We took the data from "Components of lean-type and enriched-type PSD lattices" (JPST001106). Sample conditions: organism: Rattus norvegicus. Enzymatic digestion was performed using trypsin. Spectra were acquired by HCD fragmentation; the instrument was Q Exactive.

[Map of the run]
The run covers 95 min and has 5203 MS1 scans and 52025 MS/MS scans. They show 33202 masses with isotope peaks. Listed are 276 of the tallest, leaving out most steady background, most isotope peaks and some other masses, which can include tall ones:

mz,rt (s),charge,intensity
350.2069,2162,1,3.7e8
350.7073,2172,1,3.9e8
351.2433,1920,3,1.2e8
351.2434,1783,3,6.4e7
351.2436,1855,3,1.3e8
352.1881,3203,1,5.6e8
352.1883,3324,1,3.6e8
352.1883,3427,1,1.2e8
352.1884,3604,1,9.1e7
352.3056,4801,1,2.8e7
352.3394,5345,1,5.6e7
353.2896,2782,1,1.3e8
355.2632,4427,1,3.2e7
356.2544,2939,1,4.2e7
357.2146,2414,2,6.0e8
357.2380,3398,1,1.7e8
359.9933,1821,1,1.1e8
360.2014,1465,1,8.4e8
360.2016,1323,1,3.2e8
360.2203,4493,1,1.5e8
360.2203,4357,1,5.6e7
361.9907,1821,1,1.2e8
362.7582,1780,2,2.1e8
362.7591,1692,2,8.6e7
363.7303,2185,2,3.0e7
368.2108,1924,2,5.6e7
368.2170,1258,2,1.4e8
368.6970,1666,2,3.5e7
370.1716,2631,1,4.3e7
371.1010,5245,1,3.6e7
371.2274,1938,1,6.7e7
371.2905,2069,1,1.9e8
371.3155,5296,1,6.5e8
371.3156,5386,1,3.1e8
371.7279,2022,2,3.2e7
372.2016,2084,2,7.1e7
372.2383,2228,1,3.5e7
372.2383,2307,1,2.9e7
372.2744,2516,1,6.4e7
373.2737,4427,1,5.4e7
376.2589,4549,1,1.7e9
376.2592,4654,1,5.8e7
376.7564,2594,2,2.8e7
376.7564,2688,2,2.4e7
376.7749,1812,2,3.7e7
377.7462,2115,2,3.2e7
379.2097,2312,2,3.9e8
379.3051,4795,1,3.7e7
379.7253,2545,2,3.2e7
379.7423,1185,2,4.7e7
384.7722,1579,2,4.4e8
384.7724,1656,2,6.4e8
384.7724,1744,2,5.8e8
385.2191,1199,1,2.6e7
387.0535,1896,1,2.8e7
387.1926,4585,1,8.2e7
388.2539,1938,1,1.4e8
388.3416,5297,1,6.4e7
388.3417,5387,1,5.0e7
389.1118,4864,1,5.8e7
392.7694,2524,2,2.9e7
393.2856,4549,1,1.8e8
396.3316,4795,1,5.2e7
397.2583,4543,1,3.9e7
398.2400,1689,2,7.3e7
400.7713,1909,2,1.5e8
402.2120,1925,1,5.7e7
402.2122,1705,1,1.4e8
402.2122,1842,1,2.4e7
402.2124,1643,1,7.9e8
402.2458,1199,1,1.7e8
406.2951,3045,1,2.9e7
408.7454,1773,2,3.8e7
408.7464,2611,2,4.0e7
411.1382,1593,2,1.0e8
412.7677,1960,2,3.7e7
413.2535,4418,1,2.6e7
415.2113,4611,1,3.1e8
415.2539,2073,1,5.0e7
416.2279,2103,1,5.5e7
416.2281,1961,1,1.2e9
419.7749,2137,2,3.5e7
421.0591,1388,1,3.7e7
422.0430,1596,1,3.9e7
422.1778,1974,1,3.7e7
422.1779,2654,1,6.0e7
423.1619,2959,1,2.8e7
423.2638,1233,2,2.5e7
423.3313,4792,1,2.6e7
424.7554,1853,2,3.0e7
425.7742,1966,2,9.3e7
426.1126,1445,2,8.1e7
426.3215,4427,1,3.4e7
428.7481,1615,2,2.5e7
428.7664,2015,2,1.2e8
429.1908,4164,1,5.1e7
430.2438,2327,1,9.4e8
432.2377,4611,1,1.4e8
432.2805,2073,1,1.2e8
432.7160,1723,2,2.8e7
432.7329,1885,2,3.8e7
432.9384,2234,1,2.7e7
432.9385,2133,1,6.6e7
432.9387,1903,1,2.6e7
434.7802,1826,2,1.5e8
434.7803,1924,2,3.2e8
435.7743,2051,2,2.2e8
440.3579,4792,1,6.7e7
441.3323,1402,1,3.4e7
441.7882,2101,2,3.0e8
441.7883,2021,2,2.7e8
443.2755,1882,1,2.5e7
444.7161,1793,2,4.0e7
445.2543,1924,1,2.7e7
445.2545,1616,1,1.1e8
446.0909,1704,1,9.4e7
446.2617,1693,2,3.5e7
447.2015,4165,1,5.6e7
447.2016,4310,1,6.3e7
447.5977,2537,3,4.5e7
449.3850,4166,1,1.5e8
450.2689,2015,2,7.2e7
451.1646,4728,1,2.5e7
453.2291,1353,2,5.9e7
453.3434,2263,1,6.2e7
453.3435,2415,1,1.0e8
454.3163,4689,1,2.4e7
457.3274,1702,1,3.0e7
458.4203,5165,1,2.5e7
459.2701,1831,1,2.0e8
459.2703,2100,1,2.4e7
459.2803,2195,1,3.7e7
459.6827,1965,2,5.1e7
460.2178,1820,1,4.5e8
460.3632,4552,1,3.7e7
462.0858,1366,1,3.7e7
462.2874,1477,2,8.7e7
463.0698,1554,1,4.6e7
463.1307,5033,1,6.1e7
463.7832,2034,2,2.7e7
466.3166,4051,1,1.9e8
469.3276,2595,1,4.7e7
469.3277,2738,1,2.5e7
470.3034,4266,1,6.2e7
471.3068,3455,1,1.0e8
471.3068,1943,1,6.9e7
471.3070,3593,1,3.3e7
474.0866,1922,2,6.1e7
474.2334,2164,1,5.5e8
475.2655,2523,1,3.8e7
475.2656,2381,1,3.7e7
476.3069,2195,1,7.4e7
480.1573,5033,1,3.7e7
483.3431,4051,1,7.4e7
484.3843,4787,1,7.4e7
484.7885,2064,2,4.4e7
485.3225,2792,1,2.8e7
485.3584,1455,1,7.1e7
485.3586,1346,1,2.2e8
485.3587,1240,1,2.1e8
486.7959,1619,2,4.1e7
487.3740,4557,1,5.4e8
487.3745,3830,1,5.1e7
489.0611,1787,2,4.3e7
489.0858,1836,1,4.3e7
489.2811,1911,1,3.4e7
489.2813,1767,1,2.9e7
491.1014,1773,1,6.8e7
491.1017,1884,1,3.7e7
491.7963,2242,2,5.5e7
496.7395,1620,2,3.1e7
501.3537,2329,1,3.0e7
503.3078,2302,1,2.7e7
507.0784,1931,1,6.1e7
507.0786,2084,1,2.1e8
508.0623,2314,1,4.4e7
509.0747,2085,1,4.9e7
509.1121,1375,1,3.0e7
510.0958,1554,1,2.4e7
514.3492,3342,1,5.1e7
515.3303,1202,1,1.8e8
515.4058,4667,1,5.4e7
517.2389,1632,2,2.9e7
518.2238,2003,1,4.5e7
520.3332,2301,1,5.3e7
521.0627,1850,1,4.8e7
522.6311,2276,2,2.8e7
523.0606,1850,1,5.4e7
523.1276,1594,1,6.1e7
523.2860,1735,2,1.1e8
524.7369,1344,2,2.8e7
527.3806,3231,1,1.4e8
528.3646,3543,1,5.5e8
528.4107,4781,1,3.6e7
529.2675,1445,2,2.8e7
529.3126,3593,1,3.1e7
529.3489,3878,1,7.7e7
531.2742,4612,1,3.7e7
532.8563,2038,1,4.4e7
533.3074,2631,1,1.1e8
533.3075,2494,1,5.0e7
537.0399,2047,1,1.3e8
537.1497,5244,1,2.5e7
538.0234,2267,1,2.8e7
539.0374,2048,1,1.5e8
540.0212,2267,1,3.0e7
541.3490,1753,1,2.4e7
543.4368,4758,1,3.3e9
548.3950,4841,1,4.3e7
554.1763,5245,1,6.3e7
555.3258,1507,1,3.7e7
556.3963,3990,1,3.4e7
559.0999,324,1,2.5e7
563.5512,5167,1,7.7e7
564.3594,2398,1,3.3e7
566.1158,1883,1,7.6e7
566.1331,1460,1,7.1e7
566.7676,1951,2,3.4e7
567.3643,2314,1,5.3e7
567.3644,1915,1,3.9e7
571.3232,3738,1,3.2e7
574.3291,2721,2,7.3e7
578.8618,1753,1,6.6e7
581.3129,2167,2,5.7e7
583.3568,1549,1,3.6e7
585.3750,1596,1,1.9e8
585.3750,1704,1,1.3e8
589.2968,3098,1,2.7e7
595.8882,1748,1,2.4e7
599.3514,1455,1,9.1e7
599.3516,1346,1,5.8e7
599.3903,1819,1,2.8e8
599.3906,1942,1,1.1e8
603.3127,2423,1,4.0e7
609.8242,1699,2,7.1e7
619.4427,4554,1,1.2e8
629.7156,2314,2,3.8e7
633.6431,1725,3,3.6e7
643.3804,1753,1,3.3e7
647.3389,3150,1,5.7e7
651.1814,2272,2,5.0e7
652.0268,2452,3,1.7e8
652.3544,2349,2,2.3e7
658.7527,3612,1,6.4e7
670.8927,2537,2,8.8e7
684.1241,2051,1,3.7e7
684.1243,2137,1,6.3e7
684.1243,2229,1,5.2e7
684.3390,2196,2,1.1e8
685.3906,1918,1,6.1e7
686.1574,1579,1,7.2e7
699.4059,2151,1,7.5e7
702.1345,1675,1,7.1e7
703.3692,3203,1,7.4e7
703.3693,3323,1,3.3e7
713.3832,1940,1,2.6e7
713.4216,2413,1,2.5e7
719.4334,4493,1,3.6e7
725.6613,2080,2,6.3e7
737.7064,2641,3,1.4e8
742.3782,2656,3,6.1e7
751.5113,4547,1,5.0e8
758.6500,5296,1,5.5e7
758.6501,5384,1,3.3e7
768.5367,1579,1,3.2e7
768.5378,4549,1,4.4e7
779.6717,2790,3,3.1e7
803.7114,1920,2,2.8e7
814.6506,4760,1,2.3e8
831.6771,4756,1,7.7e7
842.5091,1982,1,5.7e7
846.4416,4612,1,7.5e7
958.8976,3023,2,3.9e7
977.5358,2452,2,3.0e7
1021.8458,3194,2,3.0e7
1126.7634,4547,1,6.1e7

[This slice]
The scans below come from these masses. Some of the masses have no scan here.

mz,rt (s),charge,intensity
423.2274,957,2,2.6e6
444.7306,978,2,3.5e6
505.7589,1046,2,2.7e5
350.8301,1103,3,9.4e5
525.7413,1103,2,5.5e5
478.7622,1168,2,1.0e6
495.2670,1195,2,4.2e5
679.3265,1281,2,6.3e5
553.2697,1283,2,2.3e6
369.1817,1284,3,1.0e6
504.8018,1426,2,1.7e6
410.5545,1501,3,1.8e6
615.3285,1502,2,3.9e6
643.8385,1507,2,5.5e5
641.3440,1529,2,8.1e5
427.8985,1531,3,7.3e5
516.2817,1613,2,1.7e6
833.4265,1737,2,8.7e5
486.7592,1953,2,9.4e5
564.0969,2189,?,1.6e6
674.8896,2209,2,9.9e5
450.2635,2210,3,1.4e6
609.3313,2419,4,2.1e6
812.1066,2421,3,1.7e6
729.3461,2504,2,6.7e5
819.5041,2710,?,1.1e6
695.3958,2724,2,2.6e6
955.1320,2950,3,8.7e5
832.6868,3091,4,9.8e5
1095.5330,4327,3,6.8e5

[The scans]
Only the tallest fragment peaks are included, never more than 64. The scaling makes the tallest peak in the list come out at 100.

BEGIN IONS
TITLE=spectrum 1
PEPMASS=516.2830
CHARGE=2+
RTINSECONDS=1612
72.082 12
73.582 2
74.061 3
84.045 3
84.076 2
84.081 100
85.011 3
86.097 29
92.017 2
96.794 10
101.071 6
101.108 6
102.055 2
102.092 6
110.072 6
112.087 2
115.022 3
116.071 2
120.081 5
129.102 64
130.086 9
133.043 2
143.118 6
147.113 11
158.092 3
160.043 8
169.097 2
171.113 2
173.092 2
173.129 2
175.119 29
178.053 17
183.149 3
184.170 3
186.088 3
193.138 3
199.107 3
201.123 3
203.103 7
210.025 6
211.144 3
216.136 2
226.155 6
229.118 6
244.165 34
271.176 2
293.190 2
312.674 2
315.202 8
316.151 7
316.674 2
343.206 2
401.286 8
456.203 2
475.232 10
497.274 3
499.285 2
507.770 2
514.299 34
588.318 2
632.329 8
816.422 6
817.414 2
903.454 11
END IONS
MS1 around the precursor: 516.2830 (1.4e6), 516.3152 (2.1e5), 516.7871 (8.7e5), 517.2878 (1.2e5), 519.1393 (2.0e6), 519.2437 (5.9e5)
Likeliest peptide: KSDLIC[Carbamidomethyl]APK
Certainty: near certain, 99%
Assigned peaks:
y_1 147.11
y_2 244.17
y_3 315.20
y_4 475.23
y_5 588.32
y_7 816.42
y_8 903.45
b_2 216.14
y_1-H2O 129.10
y_1-NH3 130.09
y_2-H2O 226.16
b_2-NH3 199.11
a_1 101.11
precursor-NH3(2+) 507.77
internal SDL 316.15
imm(K-NH3) 84.08
imm(L/I) 86.10
imm(C(cam)) 133.04

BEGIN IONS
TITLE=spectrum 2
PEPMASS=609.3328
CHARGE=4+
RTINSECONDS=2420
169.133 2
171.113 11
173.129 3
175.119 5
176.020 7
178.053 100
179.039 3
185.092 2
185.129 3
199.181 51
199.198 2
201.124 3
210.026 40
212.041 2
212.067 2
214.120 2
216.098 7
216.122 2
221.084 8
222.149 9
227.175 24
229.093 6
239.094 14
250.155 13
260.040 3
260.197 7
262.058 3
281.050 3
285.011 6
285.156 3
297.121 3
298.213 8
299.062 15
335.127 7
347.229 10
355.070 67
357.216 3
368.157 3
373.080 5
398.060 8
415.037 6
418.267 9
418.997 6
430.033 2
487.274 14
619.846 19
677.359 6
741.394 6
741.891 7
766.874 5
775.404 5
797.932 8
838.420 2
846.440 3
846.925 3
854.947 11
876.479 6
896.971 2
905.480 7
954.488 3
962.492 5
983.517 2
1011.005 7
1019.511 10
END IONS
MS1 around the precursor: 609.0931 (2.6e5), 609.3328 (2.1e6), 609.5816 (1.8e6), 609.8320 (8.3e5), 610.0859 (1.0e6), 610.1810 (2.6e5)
Likeliest peptide: LLAVNNTNLQDVRHEEAVASLK
Certainty: near certain, 99%
Assigned peaks:
y_2 260.20
y_3 347.23
y_4 418.27
y_9 983.52
y_11(2+) 619.85
y_12(2+) 677.36
y_13(2+) 741.39
y_14(2+) 797.93
y_15(2+) 854.95
y_16(2+) 905.48
y_17(2+) 962.49
y_18(2+) 1019.51
b_2 227.18
b_3 298.21
y_4-NH3(2+) 201.12
y_16-NH3(2+) 896.97
y_18-NH3(2+) 1011.01
a_2 199.18
internal AVN 285.16
y_13(2+) iso1 741.89

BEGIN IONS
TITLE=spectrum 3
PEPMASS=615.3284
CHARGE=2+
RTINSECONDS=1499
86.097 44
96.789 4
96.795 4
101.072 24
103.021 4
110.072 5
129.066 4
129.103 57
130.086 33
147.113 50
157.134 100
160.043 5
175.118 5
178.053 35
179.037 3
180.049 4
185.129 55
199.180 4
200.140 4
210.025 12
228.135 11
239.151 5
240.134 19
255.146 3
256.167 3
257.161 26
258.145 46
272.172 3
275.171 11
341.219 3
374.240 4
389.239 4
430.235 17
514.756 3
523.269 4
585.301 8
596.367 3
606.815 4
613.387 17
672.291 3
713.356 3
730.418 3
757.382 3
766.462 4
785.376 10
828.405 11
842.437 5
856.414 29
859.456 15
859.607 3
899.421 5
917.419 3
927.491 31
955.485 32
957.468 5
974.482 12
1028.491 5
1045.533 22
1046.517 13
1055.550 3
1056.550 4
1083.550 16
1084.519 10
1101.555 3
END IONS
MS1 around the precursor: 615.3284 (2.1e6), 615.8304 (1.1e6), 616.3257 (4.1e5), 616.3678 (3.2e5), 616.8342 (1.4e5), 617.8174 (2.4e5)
Likeliest peptide: ALADEREAVQK
Certainty: near certain, 99%
Assigned peaks:
y_1 147.11
y_2 275.17
y_3 374.24
y_6 730.42
y_7 859.46
y_7(2+) 430.24
y_8 974.48
y_9 1045.53
y_9(2+) 523.27
b_2 185.13
b_3 256.17
b_7 785.38
b_8 856.41
b_9 955.49
b_10 1083.55
y_1-H2O 129.10
y_1-NH3 130.09
y_2-H2O 257.16
y_2-NH3 258.15
y_7-NH3 842.44
y_8-NH3 957.47
y_9-NH3 1028.49
y_9-NH3(2+) 514.76
a_2 157.13
a_7 757.38
a_9 927.49
a_10 1055.55
precursor-NH3(2+) 606.82
internal VQ-CO 200.14
internal VQ 228.14
imm(L/I) 86.10
imm(Q) 101.07
a_10 iso1 1056.55

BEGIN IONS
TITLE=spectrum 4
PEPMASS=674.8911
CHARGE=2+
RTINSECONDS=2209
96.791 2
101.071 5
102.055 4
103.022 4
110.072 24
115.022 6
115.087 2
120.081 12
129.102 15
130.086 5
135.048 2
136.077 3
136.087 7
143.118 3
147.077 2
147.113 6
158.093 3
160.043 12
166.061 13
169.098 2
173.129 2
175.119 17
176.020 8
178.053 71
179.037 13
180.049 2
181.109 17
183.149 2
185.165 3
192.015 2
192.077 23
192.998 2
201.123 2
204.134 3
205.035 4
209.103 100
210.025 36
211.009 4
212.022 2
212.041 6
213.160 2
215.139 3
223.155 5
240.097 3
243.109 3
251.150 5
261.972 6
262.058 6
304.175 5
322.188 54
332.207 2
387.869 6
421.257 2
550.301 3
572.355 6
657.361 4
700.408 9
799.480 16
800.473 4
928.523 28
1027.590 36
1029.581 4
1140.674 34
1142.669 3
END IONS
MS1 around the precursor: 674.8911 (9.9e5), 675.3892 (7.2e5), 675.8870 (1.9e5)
Likeliest peptide: AHLVEVQGLQVR
Certainty: near certain, 99%
Assigned peaks:
y_1 175.12
y_5 572.36
y_6 700.41
y_7 799.48
y_8 928.52
y_9 1027.59
y_10 1140.67
b_2 209.10
b_3 322.19
b_4 421.26
b_5 550.30
y_1-NH3 158.09
b_3-H2O 304.18
a_2 181.11
internal LV-CO 185.17
internal LV 213.16
internal HL-CO 223.16
internal HL 251.15
imm(Q) 101.07
imm(E) 102.06
imm(H) 110.07

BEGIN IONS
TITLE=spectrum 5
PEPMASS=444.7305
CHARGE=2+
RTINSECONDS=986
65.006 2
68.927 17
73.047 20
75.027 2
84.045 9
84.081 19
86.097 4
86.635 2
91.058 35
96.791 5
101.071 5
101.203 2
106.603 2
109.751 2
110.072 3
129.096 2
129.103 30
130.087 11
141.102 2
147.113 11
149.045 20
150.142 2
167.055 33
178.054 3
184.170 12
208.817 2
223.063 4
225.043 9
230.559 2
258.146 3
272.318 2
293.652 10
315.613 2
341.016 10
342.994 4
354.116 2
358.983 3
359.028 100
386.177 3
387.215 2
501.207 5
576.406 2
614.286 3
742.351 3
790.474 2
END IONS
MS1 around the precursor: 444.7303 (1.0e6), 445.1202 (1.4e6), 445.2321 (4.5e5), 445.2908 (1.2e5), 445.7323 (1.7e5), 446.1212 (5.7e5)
Likeliest peptide: DNRDLQK
Certainty: very likely, 90%
Assigned peaks:
y_1 147.11
y_6(2+) 387.22
b_3 386.18
b_4 501.21
b_5 614.29
b_6 742.35
y_1-H2O 129.10
y_1-NH3 130.09
y_2-NH3 258.15
imm(Q-NH3) 84.05
imm(K-NH3) 84.08
imm(L/I) 86.10
imm(Q) 101.07

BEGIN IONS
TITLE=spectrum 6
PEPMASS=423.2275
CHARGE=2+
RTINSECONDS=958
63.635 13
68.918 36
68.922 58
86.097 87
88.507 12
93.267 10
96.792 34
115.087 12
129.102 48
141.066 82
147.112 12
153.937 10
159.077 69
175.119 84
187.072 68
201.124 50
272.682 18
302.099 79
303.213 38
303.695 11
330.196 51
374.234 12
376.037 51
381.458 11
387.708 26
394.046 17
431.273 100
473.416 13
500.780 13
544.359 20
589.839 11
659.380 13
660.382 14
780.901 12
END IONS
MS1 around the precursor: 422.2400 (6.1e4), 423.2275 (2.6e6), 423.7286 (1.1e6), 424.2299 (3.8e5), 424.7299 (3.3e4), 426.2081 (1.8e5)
Likeliest peptide: ADDIQKR
Certainty: near certain, 99%
Assigned peaks:
y_1 175.12
y_2 303.21
y_3 431.27
y_4 544.36
y_4(2+) 272.68
y_5 659.38
y_5(2+) 330.20
y_6(2+) 387.71
b_2 187.07
b_3 302.10
a_2 159.08
imm(L/I) 86.10

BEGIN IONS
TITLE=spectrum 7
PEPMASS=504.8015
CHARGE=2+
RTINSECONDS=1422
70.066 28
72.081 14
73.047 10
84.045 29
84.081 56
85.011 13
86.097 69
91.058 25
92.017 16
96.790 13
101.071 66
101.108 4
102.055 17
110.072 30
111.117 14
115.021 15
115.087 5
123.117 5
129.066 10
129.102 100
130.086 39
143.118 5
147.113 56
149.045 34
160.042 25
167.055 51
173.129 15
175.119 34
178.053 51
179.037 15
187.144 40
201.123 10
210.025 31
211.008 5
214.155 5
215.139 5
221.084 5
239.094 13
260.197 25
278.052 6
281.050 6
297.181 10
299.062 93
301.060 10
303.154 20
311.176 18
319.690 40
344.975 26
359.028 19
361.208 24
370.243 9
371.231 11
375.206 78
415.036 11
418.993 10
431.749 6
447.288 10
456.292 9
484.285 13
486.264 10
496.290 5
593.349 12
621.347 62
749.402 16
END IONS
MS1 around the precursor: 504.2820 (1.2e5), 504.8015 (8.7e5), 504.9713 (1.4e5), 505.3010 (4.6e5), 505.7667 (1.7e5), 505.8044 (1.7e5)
Likeliest peptide: DRLVHQLK
Certainty: very likely, 95%
Assigned peaks:
y_1 147.11
y_2 260.20
y_7(2+) 447.29
b_4 484.29
b_5 621.35
b_5(2+) 311.18
b_6 749.40
b_6(2+) 375.21
b_7(2+) 431.75
y_1-H2O 129.10
y_1-NH3 130.09
y_3-H2O 370.24
y_3-NH3 371.23
a_4 456.29
a_5 593.35
precursor-NH3(2+) 496.29
imm(V) 72.08
imm(Q-NH3) 84.05
imm(K-NH3) 84.08
imm(L/I) 86.10
imm(Q) 101.07
imm(K) 101.11
imm(H) 110.07

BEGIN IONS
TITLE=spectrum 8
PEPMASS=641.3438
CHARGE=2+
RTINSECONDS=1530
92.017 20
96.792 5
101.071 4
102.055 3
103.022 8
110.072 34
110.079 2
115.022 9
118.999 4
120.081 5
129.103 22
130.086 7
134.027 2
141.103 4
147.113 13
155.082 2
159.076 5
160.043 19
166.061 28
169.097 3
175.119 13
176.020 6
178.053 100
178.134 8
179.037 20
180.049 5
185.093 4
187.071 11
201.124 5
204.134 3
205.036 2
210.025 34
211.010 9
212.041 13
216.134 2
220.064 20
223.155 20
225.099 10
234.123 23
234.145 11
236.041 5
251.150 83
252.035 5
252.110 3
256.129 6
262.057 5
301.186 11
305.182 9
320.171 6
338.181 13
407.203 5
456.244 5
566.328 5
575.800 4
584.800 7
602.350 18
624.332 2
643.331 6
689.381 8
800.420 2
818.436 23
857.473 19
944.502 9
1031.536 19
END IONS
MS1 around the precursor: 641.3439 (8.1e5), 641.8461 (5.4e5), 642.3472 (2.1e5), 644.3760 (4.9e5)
Likeliest peptide: LHSSPASPSLASK
Certainty: near certain, 99%
Assigned peaks:
y_1 147.11
y_2 234.15
y_3 305.18
y_6 602.35
y_7 689.38
y_9 857.47
y_10 944.50
y_11 1031.54
y_12(2+) 584.80
b_2 251.15
b_3 338.18
y_1-H2O 129.10
y_1-NH3 130.09
y_2-H2O 216.13
y_12-H2O(2+) 575.80
b_3-H2O 320.17
b_4-H2O 407.20
a_2 223.16
internal SPA 256.13
internal PSLAS 456.24
imm(H) 110.07

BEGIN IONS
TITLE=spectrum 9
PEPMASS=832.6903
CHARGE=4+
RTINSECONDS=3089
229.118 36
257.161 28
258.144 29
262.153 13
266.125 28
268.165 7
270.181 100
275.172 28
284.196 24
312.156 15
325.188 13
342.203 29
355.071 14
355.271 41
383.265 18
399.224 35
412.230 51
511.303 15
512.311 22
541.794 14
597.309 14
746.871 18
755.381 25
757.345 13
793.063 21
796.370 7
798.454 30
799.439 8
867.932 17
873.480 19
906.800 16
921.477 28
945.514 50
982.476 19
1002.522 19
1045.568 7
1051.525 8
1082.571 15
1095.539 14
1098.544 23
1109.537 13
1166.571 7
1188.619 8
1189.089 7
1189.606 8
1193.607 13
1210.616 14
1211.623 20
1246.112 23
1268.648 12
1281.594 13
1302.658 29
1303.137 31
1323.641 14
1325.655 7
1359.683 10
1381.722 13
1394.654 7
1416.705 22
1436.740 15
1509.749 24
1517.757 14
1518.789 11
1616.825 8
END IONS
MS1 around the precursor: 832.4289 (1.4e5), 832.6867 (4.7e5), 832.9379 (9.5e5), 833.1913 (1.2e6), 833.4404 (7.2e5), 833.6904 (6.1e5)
Likeliest peptide: LVGILDILDEENRLPQPSDQHFTSVVHQK
Certainty: near certain, 99%
Assigned peaks:
y_2 275.17
y_3 412.23
y_4 511.30
y_7 798.45
y_8 945.51
y_9 1082.57
y_9(2+) 541.79
y_10 1210.62
y_11 1325.66
y_13 1509.75
y_13(2+) 755.38
y_15(2+) 867.93
y_17(2+) 1002.52
y_21(2+) 1246.11
y_22(2+) 1302.66
y_24(2+) 1416.71
b_3 270.18
b_4 383.27
b_24(2+) 1359.68
b_24(3+) 906.80
y_2-H2O 257.16
y_2-NH3 258.14
y_10-NH3 1193.61
y_10-NH3(2+) 597.31
y_12-H2O 1394.65
y_13-NH3(2+) 746.87
b_27-NH3(2+) 1518.79
a_4 355.27
internal LD 229.12
internal QH 266.13
internal GIL 284.20
internal ILD 342.20
internal GILD 399.22
y_10 iso1 1211.62

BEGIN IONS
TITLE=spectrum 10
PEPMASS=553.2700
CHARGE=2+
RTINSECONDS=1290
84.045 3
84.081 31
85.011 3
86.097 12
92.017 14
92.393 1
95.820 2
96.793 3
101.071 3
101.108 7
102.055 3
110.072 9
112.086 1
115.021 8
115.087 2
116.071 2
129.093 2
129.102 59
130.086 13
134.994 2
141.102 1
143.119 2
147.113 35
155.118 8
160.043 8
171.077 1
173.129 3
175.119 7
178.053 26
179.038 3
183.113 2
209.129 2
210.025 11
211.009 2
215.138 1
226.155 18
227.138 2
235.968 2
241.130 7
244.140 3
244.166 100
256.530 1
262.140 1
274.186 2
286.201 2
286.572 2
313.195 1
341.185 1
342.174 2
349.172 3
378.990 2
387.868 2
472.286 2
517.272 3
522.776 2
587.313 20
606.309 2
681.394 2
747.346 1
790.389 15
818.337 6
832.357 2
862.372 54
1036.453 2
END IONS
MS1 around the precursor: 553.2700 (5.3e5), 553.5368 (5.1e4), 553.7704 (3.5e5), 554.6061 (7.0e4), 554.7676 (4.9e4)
Likeliest peptide: TRTLDC[Carbamidomethyl]DPK
Certainty: near certain, 99%
Assigned peaks:
y_1 147.11
y_2 244.17
b_4 472.29
b_5 587.31
b_6 747.35
b_7 862.37
y_1-H2O 129.10
y_1-NH3 130.09
y_2-H2O 226.16
y_2-NH3 227.14
y_3-H2O 341.19
b_2-NH3 241.13
b_3-NH3 342.17
internal TL 215.14
imm(K-NH3) 84.08
imm(L/I) 86.10
imm(K) 101.11
imm(R-NH3) 112.09

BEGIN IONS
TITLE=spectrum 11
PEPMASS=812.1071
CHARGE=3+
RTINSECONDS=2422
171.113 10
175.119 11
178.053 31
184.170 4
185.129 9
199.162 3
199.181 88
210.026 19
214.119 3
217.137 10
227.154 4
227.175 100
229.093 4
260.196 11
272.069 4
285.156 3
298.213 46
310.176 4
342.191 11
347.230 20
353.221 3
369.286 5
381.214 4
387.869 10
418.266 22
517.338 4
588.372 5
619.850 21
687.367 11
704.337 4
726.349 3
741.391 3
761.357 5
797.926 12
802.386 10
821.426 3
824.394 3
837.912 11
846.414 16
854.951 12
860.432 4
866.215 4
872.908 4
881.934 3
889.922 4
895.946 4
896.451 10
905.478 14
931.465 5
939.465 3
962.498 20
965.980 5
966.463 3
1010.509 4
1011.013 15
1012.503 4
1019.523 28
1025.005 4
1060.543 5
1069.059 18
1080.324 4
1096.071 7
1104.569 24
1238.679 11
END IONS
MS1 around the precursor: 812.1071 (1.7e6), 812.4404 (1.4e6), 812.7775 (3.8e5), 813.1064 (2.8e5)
Same neutral mass as scan 2, in a different charge state and at about the same time. Shared peaks include that scan's y_4, y_11(2+), y_13(2+), y_14(2+), y_15(2+), y_16(2+), y_17(2+) and y_18(2+).
Likeliest peptide: LLAVNNTNLQDVRHEEAVASLK
Certainty: near certain, 99%
Assigned peaks:
y_2 260.20
y_3 347.23
y_4 418.27
y_5 517.34
y_6 588.37
y_11 1238.68
y_11(2+) 619.85
y_13(2+) 741.39
y_14(2+) 797.93
y_15(2+) 854.95
y_16(2+) 905.48
y_17(2+) 962.50
y_18(2+) 1019.52
y_19(2+) 1069.06
y_20(2+) 1104.57
b_2 227.18
b_3 298.21
y_18-H2O(2+) 1010.51
y_18-NH3(2+) 1011.01
y_19-NH3(2+) 1060.54
y_20-NH3(2+) 1096.07
a_2 199.18
internal AV 171.11
internal LA 185.13
internal VN 214.12
internal NN 229.09
internal AVN 285.16

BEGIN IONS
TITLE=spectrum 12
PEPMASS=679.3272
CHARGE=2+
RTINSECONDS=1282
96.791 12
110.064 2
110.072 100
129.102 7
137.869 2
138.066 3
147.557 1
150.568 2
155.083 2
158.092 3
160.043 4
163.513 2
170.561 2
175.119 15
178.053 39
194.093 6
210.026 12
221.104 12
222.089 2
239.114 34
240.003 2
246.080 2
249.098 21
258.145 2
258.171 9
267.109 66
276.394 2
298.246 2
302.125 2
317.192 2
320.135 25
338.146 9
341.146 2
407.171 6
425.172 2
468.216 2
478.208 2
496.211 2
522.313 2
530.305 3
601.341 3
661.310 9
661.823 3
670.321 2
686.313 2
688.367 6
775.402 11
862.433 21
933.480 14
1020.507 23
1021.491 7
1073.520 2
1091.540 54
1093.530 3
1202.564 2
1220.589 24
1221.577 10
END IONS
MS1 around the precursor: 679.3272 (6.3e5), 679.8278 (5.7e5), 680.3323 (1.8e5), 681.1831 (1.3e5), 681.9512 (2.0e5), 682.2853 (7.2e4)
Likeliest peptide: HEASASSSAAAAAAR
Certainty: near certain, 99%
Assigned peaks:
y_1 175.12
y_3 317.19
y_6 530.31
y_7 601.34
y_8 688.37
y_9 775.40
y_10 862.43
y_11 933.48
y_12 1020.51
y_13 1091.54
y_14 1220.59
b_2 267.11
b_3 338.15
b_4 425.17
b_5 496.21
y_1-NH3 158.09
y_13-H2O 1073.52
y_14-H2O 1202.56
b_2-H2O 249.10
b_3-H2O 320.14
b_4-H2O 407.17
b_5-H2O 478.21
a_2 239.11
precursor-H2O(2+) 670.32
imm(H) 110.07

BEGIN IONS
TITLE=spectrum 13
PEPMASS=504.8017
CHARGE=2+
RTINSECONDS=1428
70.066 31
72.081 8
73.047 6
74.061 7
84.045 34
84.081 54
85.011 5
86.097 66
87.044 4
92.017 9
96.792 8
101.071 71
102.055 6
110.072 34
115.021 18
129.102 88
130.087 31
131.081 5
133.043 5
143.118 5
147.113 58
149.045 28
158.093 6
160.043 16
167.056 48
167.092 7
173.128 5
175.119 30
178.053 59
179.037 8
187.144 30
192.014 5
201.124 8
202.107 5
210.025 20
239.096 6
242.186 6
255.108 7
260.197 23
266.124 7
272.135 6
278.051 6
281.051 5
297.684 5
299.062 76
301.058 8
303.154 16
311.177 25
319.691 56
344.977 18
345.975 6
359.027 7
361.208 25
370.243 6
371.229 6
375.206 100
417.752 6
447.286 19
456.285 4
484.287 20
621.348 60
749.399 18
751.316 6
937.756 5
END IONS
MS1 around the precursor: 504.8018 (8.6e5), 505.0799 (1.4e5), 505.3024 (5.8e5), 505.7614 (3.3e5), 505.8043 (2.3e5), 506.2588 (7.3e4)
The same precursor as scan 7 and at about the same time. Shared peaks include scan 7's b_4, b_5, b_5(2+), b_6, b_6(2+), y_1, y_2 and y_7(2+).
Likeliest peptide: DRLVHQLK
Certainty: very likely, 95%
Assigned peaks:
y_1 147.11
y_2 260.20
y_7(2+) 447.29
b_2 272.14
b_4 484.29
b_5 621.35
b_5(2+) 311.18
b_6 749.40
b_6(2+) 375.21
y_1-H2O 129.10
y_1-NH3 130.09
y_2-H2O 242.19
y_3-H2O 370.24
y_3-NH3 371.23
b_2-NH3 255.11
imm(V) 72.08
imm(Q-NH3) 84.05
imm(K-NH3) 84.08
imm(L/I) 86.10
imm(Q) 101.07
imm(H) 110.07

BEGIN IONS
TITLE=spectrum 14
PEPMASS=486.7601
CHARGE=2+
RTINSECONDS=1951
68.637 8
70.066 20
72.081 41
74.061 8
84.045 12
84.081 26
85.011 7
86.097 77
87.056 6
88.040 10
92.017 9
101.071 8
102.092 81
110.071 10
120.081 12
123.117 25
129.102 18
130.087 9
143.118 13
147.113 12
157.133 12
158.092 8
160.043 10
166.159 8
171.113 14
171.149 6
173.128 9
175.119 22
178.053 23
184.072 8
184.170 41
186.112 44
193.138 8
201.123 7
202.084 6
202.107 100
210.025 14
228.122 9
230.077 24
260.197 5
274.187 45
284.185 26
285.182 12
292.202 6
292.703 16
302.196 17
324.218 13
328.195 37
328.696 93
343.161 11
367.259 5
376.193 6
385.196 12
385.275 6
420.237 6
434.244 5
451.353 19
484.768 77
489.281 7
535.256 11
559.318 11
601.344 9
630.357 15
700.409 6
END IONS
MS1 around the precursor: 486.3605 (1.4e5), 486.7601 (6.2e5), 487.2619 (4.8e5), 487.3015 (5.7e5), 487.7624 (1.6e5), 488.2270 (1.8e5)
Likeliest peptide: NDLAAVDVR
Certainty: near certain, 99%
Assigned peaks:
y_1 175.12
y_2 274.19
y_5 559.32
y_6 630.36
b_2 230.08
b_3 343.16
y_1-NH3 158.09
a_1 87.06
a_2 202.08
imm(V) 72.08
imm(L/I) 86.10
imm(D) 88.04

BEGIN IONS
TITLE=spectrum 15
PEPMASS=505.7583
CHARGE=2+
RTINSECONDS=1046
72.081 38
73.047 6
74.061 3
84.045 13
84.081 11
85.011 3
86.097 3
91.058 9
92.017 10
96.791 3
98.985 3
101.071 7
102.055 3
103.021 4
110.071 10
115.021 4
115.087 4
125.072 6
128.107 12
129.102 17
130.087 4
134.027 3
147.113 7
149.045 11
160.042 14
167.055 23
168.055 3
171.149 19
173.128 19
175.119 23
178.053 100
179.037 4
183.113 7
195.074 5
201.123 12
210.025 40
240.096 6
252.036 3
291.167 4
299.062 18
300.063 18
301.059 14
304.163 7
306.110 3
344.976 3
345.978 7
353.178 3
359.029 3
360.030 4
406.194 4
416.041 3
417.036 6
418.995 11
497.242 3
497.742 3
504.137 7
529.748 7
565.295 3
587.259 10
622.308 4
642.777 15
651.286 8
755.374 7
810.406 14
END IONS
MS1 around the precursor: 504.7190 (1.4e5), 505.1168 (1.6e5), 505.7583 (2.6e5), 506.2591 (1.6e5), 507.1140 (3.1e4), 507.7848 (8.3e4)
Likeliest peptide: VTSTGTSTTR
Certainty: very likely, 85%
Assigned peaks:
y_1 175.12
y_5 565.30
y_6 622.31
y_8 810.41
b_2 201.12
y_7-H2O(2+) 353.18
b_2-H2O 183.11
a_2 173.13
precursor-NH3(2+) 497.24
imm(V) 72.08
imm(T) 74.06
precursor-NH3(2+) iso1 497.74

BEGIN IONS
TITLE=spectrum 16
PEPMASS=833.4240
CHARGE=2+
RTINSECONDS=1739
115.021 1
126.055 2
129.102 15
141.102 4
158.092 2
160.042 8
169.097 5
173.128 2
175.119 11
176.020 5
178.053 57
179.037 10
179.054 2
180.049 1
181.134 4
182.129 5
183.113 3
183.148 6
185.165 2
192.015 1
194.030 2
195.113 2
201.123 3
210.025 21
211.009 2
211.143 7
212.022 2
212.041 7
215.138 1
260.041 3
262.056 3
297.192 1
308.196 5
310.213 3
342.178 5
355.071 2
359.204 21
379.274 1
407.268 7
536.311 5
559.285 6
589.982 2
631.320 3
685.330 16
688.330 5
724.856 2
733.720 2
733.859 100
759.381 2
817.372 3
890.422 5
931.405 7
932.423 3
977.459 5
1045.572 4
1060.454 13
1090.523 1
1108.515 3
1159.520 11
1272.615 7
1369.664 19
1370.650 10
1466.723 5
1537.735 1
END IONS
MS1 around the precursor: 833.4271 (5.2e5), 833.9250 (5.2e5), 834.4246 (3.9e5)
Likeliest peptide: KAPPLVENEEAEPSR
Certainty: near certain, 99%
Assigned peaks:
y_1 175.12
y_3 359.20
y_5 559.29
y_6 688.33
y_7 817.37
y_8 931.41
y_9 1060.45
y_10 1159.52
y_11 1272.62
y_12 1369.66
y_12(2+) 685.33
y_13 1466.72
y_13(2+) 733.86
y_14 1537.74
b_3 297.19
y_1-NH3 158.09
y_3-NH3 342.18
y_13-H2O(2+) 724.86
b_2-H2O 182.13
b_2-NH3 183.11
b_10-NH3 1090.52
internal AP-CO 141.10
internal AP 169.10
internal PL-CO 183.15
internal PP 195.11
internal PL 211.14
internal PPL 308.20
internal PLV 310.21
internal PPLV 407.27
internal PPLVE 536.31

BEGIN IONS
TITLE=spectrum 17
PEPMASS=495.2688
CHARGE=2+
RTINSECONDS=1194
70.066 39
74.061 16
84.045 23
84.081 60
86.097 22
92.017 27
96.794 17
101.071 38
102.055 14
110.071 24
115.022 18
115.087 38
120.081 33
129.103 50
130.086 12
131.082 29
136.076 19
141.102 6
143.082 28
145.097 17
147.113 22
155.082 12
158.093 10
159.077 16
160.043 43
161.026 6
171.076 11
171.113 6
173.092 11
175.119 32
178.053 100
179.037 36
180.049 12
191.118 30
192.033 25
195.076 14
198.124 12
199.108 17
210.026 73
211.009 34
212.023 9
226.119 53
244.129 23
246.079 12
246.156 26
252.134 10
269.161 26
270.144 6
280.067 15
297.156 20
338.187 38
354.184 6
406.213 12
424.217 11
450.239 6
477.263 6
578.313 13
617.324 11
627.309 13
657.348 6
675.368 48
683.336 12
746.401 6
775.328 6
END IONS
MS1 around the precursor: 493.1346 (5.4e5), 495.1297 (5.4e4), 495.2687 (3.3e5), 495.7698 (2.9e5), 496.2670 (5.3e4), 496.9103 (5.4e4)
Likeliest peptide: AATAPTATASK
Certainty: near certain, 99%
Assigned peaks:
y_1 147.11
y_5 477.26
y_6 578.31
y_7 675.37
y_7(2+) 338.19
y_8 746.40
b_2 143.08
b_3 244.13
y_1-H2O 129.10
y_1-NH3 130.09
b_3-H2O 226.12
b_4-H2O 297.16
a_2 115.09
internal TAP-H2O 252.13
internal TAP 270.14
imm(P) 70.07
imm(T) 74.06
imm(K-NH3) 84.08

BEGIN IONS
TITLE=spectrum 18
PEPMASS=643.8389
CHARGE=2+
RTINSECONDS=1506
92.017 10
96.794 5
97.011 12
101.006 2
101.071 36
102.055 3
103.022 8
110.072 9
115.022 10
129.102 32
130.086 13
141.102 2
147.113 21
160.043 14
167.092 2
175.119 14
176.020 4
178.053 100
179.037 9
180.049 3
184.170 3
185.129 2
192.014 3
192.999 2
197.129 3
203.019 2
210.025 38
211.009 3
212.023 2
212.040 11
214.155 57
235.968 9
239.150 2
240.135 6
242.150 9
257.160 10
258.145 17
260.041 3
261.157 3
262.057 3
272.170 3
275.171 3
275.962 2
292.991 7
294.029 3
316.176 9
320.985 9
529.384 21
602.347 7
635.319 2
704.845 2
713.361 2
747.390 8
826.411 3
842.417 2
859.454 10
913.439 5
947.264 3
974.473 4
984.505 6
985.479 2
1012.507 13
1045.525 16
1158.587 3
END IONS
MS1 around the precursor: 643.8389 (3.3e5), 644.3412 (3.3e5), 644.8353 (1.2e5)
Compared with scan 3, this peptide measures about 57.02 Da heavier. The peaks in common include that scan's y_1, y_2, y_7 and y_9. Moved by the same mass: scan 3's b_2 to 242.15, b_8 to 913.44, b_9 to 1012.51.
Likeliest peptide: [Carbamidomethyl]-ALADEREAVQK
Certainty: likely, 70%
Assigned peaks:
y_1 147.11
y_2 275.17
y_7 859.45
y_9 1045.53
b_2 242.15
b_6 713.36
b_8 913.44
b_9 1012.51
y_1-H2O 129.10
y_1-NH3 130.09
y_2-H2O 257.16
y_2-NH3 258.15
a_1 101.07
a_2 214.16
a_9 984.51
precursor-NH3(2+) 635.32
imm(E) 102.06

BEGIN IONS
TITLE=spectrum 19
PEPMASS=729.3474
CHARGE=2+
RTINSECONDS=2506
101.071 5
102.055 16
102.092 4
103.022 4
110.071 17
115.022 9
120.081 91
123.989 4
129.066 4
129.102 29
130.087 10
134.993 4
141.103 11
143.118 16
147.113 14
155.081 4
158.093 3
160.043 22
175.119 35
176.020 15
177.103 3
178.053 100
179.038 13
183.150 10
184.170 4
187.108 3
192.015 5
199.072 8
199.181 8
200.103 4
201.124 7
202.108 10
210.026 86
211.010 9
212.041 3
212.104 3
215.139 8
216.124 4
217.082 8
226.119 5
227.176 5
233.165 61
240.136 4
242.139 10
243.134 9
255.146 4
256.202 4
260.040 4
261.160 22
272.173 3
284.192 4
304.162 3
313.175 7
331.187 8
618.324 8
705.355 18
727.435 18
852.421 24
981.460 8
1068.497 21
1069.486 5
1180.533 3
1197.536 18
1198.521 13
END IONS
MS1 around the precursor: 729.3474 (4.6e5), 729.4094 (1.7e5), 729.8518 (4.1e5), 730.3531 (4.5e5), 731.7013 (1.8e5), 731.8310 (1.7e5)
Likeliest peptide: FLESEFSSENLR
Certainty: near certain, 99%
Assigned peaks:
y_1 175.12
y_5 618.32
y_6 705.36
y_7 852.42
y_8 981.46
y_9 1068.50
y_10 1197.54
b_2 261.16
y_1-NH3 158.09
a_2 233.17
imm(E) 102.06
imm(F) 120.08

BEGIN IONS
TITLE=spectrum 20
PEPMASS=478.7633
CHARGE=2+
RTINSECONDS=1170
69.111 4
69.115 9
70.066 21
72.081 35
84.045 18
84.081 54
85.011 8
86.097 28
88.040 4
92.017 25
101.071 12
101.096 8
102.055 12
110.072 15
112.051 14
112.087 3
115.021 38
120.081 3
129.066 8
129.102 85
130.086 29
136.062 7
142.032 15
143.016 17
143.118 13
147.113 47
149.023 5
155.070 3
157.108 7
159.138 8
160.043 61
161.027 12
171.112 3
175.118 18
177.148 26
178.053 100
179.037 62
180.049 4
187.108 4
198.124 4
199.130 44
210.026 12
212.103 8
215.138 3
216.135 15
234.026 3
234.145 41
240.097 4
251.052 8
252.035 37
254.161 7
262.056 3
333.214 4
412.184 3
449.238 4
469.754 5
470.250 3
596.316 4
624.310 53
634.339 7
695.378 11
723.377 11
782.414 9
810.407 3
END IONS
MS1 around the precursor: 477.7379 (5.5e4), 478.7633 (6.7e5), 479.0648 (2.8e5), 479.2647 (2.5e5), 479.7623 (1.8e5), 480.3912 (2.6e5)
Likeliest peptide: RPSPGEVSK
Certainty: near certain, 98%
Assigned peaks:
y_1 147.11
y_2 234.15
y_3 333.21
b_2 254.16
b_6 624.31
b_7 723.38
b_8 810.41
y_1-H2O 129.10
y_1-NH3 130.09
y_2-H2O 216.14
a_6 596.32
a_8 782.41
precursor-H2O(2+) 469.75
precursor-NH3(2+) 470.25
imm(P) 70.07
imm(V) 72.08
imm(E-H2O) 84.05
imm(K-NH3) 84.08
imm(E) 102.06
imm(R-NH3) 112.09

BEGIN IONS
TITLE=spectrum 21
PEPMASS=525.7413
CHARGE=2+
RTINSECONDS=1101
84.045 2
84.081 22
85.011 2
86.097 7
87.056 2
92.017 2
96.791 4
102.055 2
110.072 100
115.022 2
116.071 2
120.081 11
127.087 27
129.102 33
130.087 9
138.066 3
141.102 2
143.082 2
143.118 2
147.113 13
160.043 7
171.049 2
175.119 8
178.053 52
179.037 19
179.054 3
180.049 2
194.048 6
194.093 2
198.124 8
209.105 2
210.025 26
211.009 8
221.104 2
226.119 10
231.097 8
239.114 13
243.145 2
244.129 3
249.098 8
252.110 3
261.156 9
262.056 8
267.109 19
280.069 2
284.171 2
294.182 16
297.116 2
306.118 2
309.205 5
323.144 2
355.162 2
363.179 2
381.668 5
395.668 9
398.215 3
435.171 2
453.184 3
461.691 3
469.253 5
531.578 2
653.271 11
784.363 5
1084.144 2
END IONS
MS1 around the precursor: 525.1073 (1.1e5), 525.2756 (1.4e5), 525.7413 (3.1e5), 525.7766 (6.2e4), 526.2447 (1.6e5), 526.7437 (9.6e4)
Likeliest peptide: HEWEAHNK
Certainty: near certain, 99%
Assigned peaks:
y_1 147.11
y_2 261.16
y_3 398.22
y_4 469.25
b_2 267.11
b_3 453.18
b_5 653.27
b_6(2+) 395.67
y_1-H2O 129.10
y_1-NH3 130.09
y_2-H2O 243.15
y_2-NH3 244.13
b_2-H2O 249.10
a_2 239.11
internal AHN 323.14
imm(E-H2O) 84.05
imm(K-NH3) 84.08
imm(N) 87.06
imm(E) 102.06
imm(H) 110.07

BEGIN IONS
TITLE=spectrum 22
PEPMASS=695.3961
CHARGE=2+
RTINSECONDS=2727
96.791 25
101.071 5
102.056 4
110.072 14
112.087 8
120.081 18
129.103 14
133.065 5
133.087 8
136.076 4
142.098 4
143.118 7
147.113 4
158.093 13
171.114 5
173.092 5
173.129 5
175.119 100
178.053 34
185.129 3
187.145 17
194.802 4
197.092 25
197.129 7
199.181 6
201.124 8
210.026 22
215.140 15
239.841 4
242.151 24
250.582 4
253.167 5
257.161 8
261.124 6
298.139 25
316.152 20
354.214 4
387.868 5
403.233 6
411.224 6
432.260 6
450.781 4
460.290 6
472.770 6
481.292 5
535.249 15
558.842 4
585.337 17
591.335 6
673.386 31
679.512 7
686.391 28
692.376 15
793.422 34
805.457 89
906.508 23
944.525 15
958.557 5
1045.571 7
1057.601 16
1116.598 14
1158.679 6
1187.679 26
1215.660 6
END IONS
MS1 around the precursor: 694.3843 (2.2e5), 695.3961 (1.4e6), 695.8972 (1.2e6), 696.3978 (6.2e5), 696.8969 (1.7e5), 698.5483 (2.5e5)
Likeliest peptide: [Acetyl]-TATLRPYLSAVR
Certainty: very likely, 85%
Assigned peaks:
y_1 175.12
y_4 432.26
y_7 805.46
y_7(2+) 403.23
b_3 316.15
b_5 585.34
b_9 1045.57
b_10 1116.60
y_1-NH3 158.09
y_2-NH3 257.16
y_8-NH3 944.53
y_8-NH3(2+) 472.77
b_2-H2O 197.09
b_3-H2O 298.14
b_4-H2O 411.22
precursor-H2O(2+) 686.39
internal AV-CO 143.12
internal AV 171.11
internal AT 173.09
internal LS-CO 173.13
internal TL-CO 187.15
internal TL-H2O 197.13
internal LS 201.12
internal TL 215.14
internal PY 261.12
imm(R-NH3) 112.09
imm(Y) 136.08

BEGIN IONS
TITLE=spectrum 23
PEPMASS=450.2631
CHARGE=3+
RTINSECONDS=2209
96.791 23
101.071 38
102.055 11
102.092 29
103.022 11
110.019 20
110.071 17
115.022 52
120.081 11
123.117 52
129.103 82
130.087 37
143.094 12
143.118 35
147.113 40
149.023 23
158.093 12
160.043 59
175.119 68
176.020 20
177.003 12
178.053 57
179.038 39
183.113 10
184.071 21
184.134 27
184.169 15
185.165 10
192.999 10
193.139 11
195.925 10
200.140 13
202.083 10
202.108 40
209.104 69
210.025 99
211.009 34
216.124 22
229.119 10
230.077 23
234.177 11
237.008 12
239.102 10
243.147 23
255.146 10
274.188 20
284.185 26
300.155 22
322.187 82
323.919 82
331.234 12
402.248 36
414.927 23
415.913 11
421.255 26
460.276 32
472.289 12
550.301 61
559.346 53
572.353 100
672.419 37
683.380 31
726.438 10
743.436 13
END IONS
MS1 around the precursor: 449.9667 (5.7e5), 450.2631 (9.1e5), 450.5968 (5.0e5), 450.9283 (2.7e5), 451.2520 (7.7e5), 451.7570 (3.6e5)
The same neutral mass as scan 4, in a different charge state and at about the same time. Shared peaks include scan 4's b_2, b_3, b_4, b_5, y_1 and y_5.
Likeliest peptide: AHLVEVQGLQVR
Certainty: near certain, 99%
Assigned peaks:
y_1 175.12
y_2 274.19
y_3 402.25
y_5 572.35
b_2 209.10
b_3 322.19
b_4 421.26
b_5 550.30
y_1-NH3 158.09
y_6-NH3 683.38
imm(Q) 101.07
imm(E) 102.06
imm(H) 110.07

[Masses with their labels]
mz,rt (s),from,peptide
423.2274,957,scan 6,ADDIQKR
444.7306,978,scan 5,DNRDLQK
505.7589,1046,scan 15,VTSTGTSTTR
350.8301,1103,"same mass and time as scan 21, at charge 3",HEWEAHNK
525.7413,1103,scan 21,HEWEAHNK
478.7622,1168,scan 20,RPSPGEVSK
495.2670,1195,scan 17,AATAPTATASK
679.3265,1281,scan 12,HEASASSSAAAAAAR
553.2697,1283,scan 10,TRTLDC[Carbamidomethyl]DPK
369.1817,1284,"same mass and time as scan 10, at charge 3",TRTLDC[Carbamidomethyl]DPK
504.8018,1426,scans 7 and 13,DRLVHQLK
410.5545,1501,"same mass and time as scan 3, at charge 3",ALADEREAVQK
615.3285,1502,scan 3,ALADEREAVQK
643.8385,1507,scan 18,[Carbamidomethyl]-ALADEREAVQK (uncertain)
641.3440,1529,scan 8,LHSSPASPSLASK
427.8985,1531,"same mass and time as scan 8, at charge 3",LHSSPASPSLASK
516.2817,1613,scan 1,KSDLIC[Carbamidomethyl]APK
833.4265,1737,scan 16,KAPPLVENEEAEPSR
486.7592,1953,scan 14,NDLAAVDVR
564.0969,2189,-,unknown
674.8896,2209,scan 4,AHLVEVQGLQVR
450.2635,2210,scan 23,AHLVEVQGLQVR
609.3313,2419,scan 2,LLAVNNTNLQDVRHEEAVASLK
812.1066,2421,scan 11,LLAVNNTNLQDVRHEEAVASLK
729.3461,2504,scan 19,FLESEFSSENLR
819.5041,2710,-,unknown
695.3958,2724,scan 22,[Acetyl]-TATLRPYLSAVR
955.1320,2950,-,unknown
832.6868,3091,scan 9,LVGILDILDEENRLPQPSDQHFTSVVHQK
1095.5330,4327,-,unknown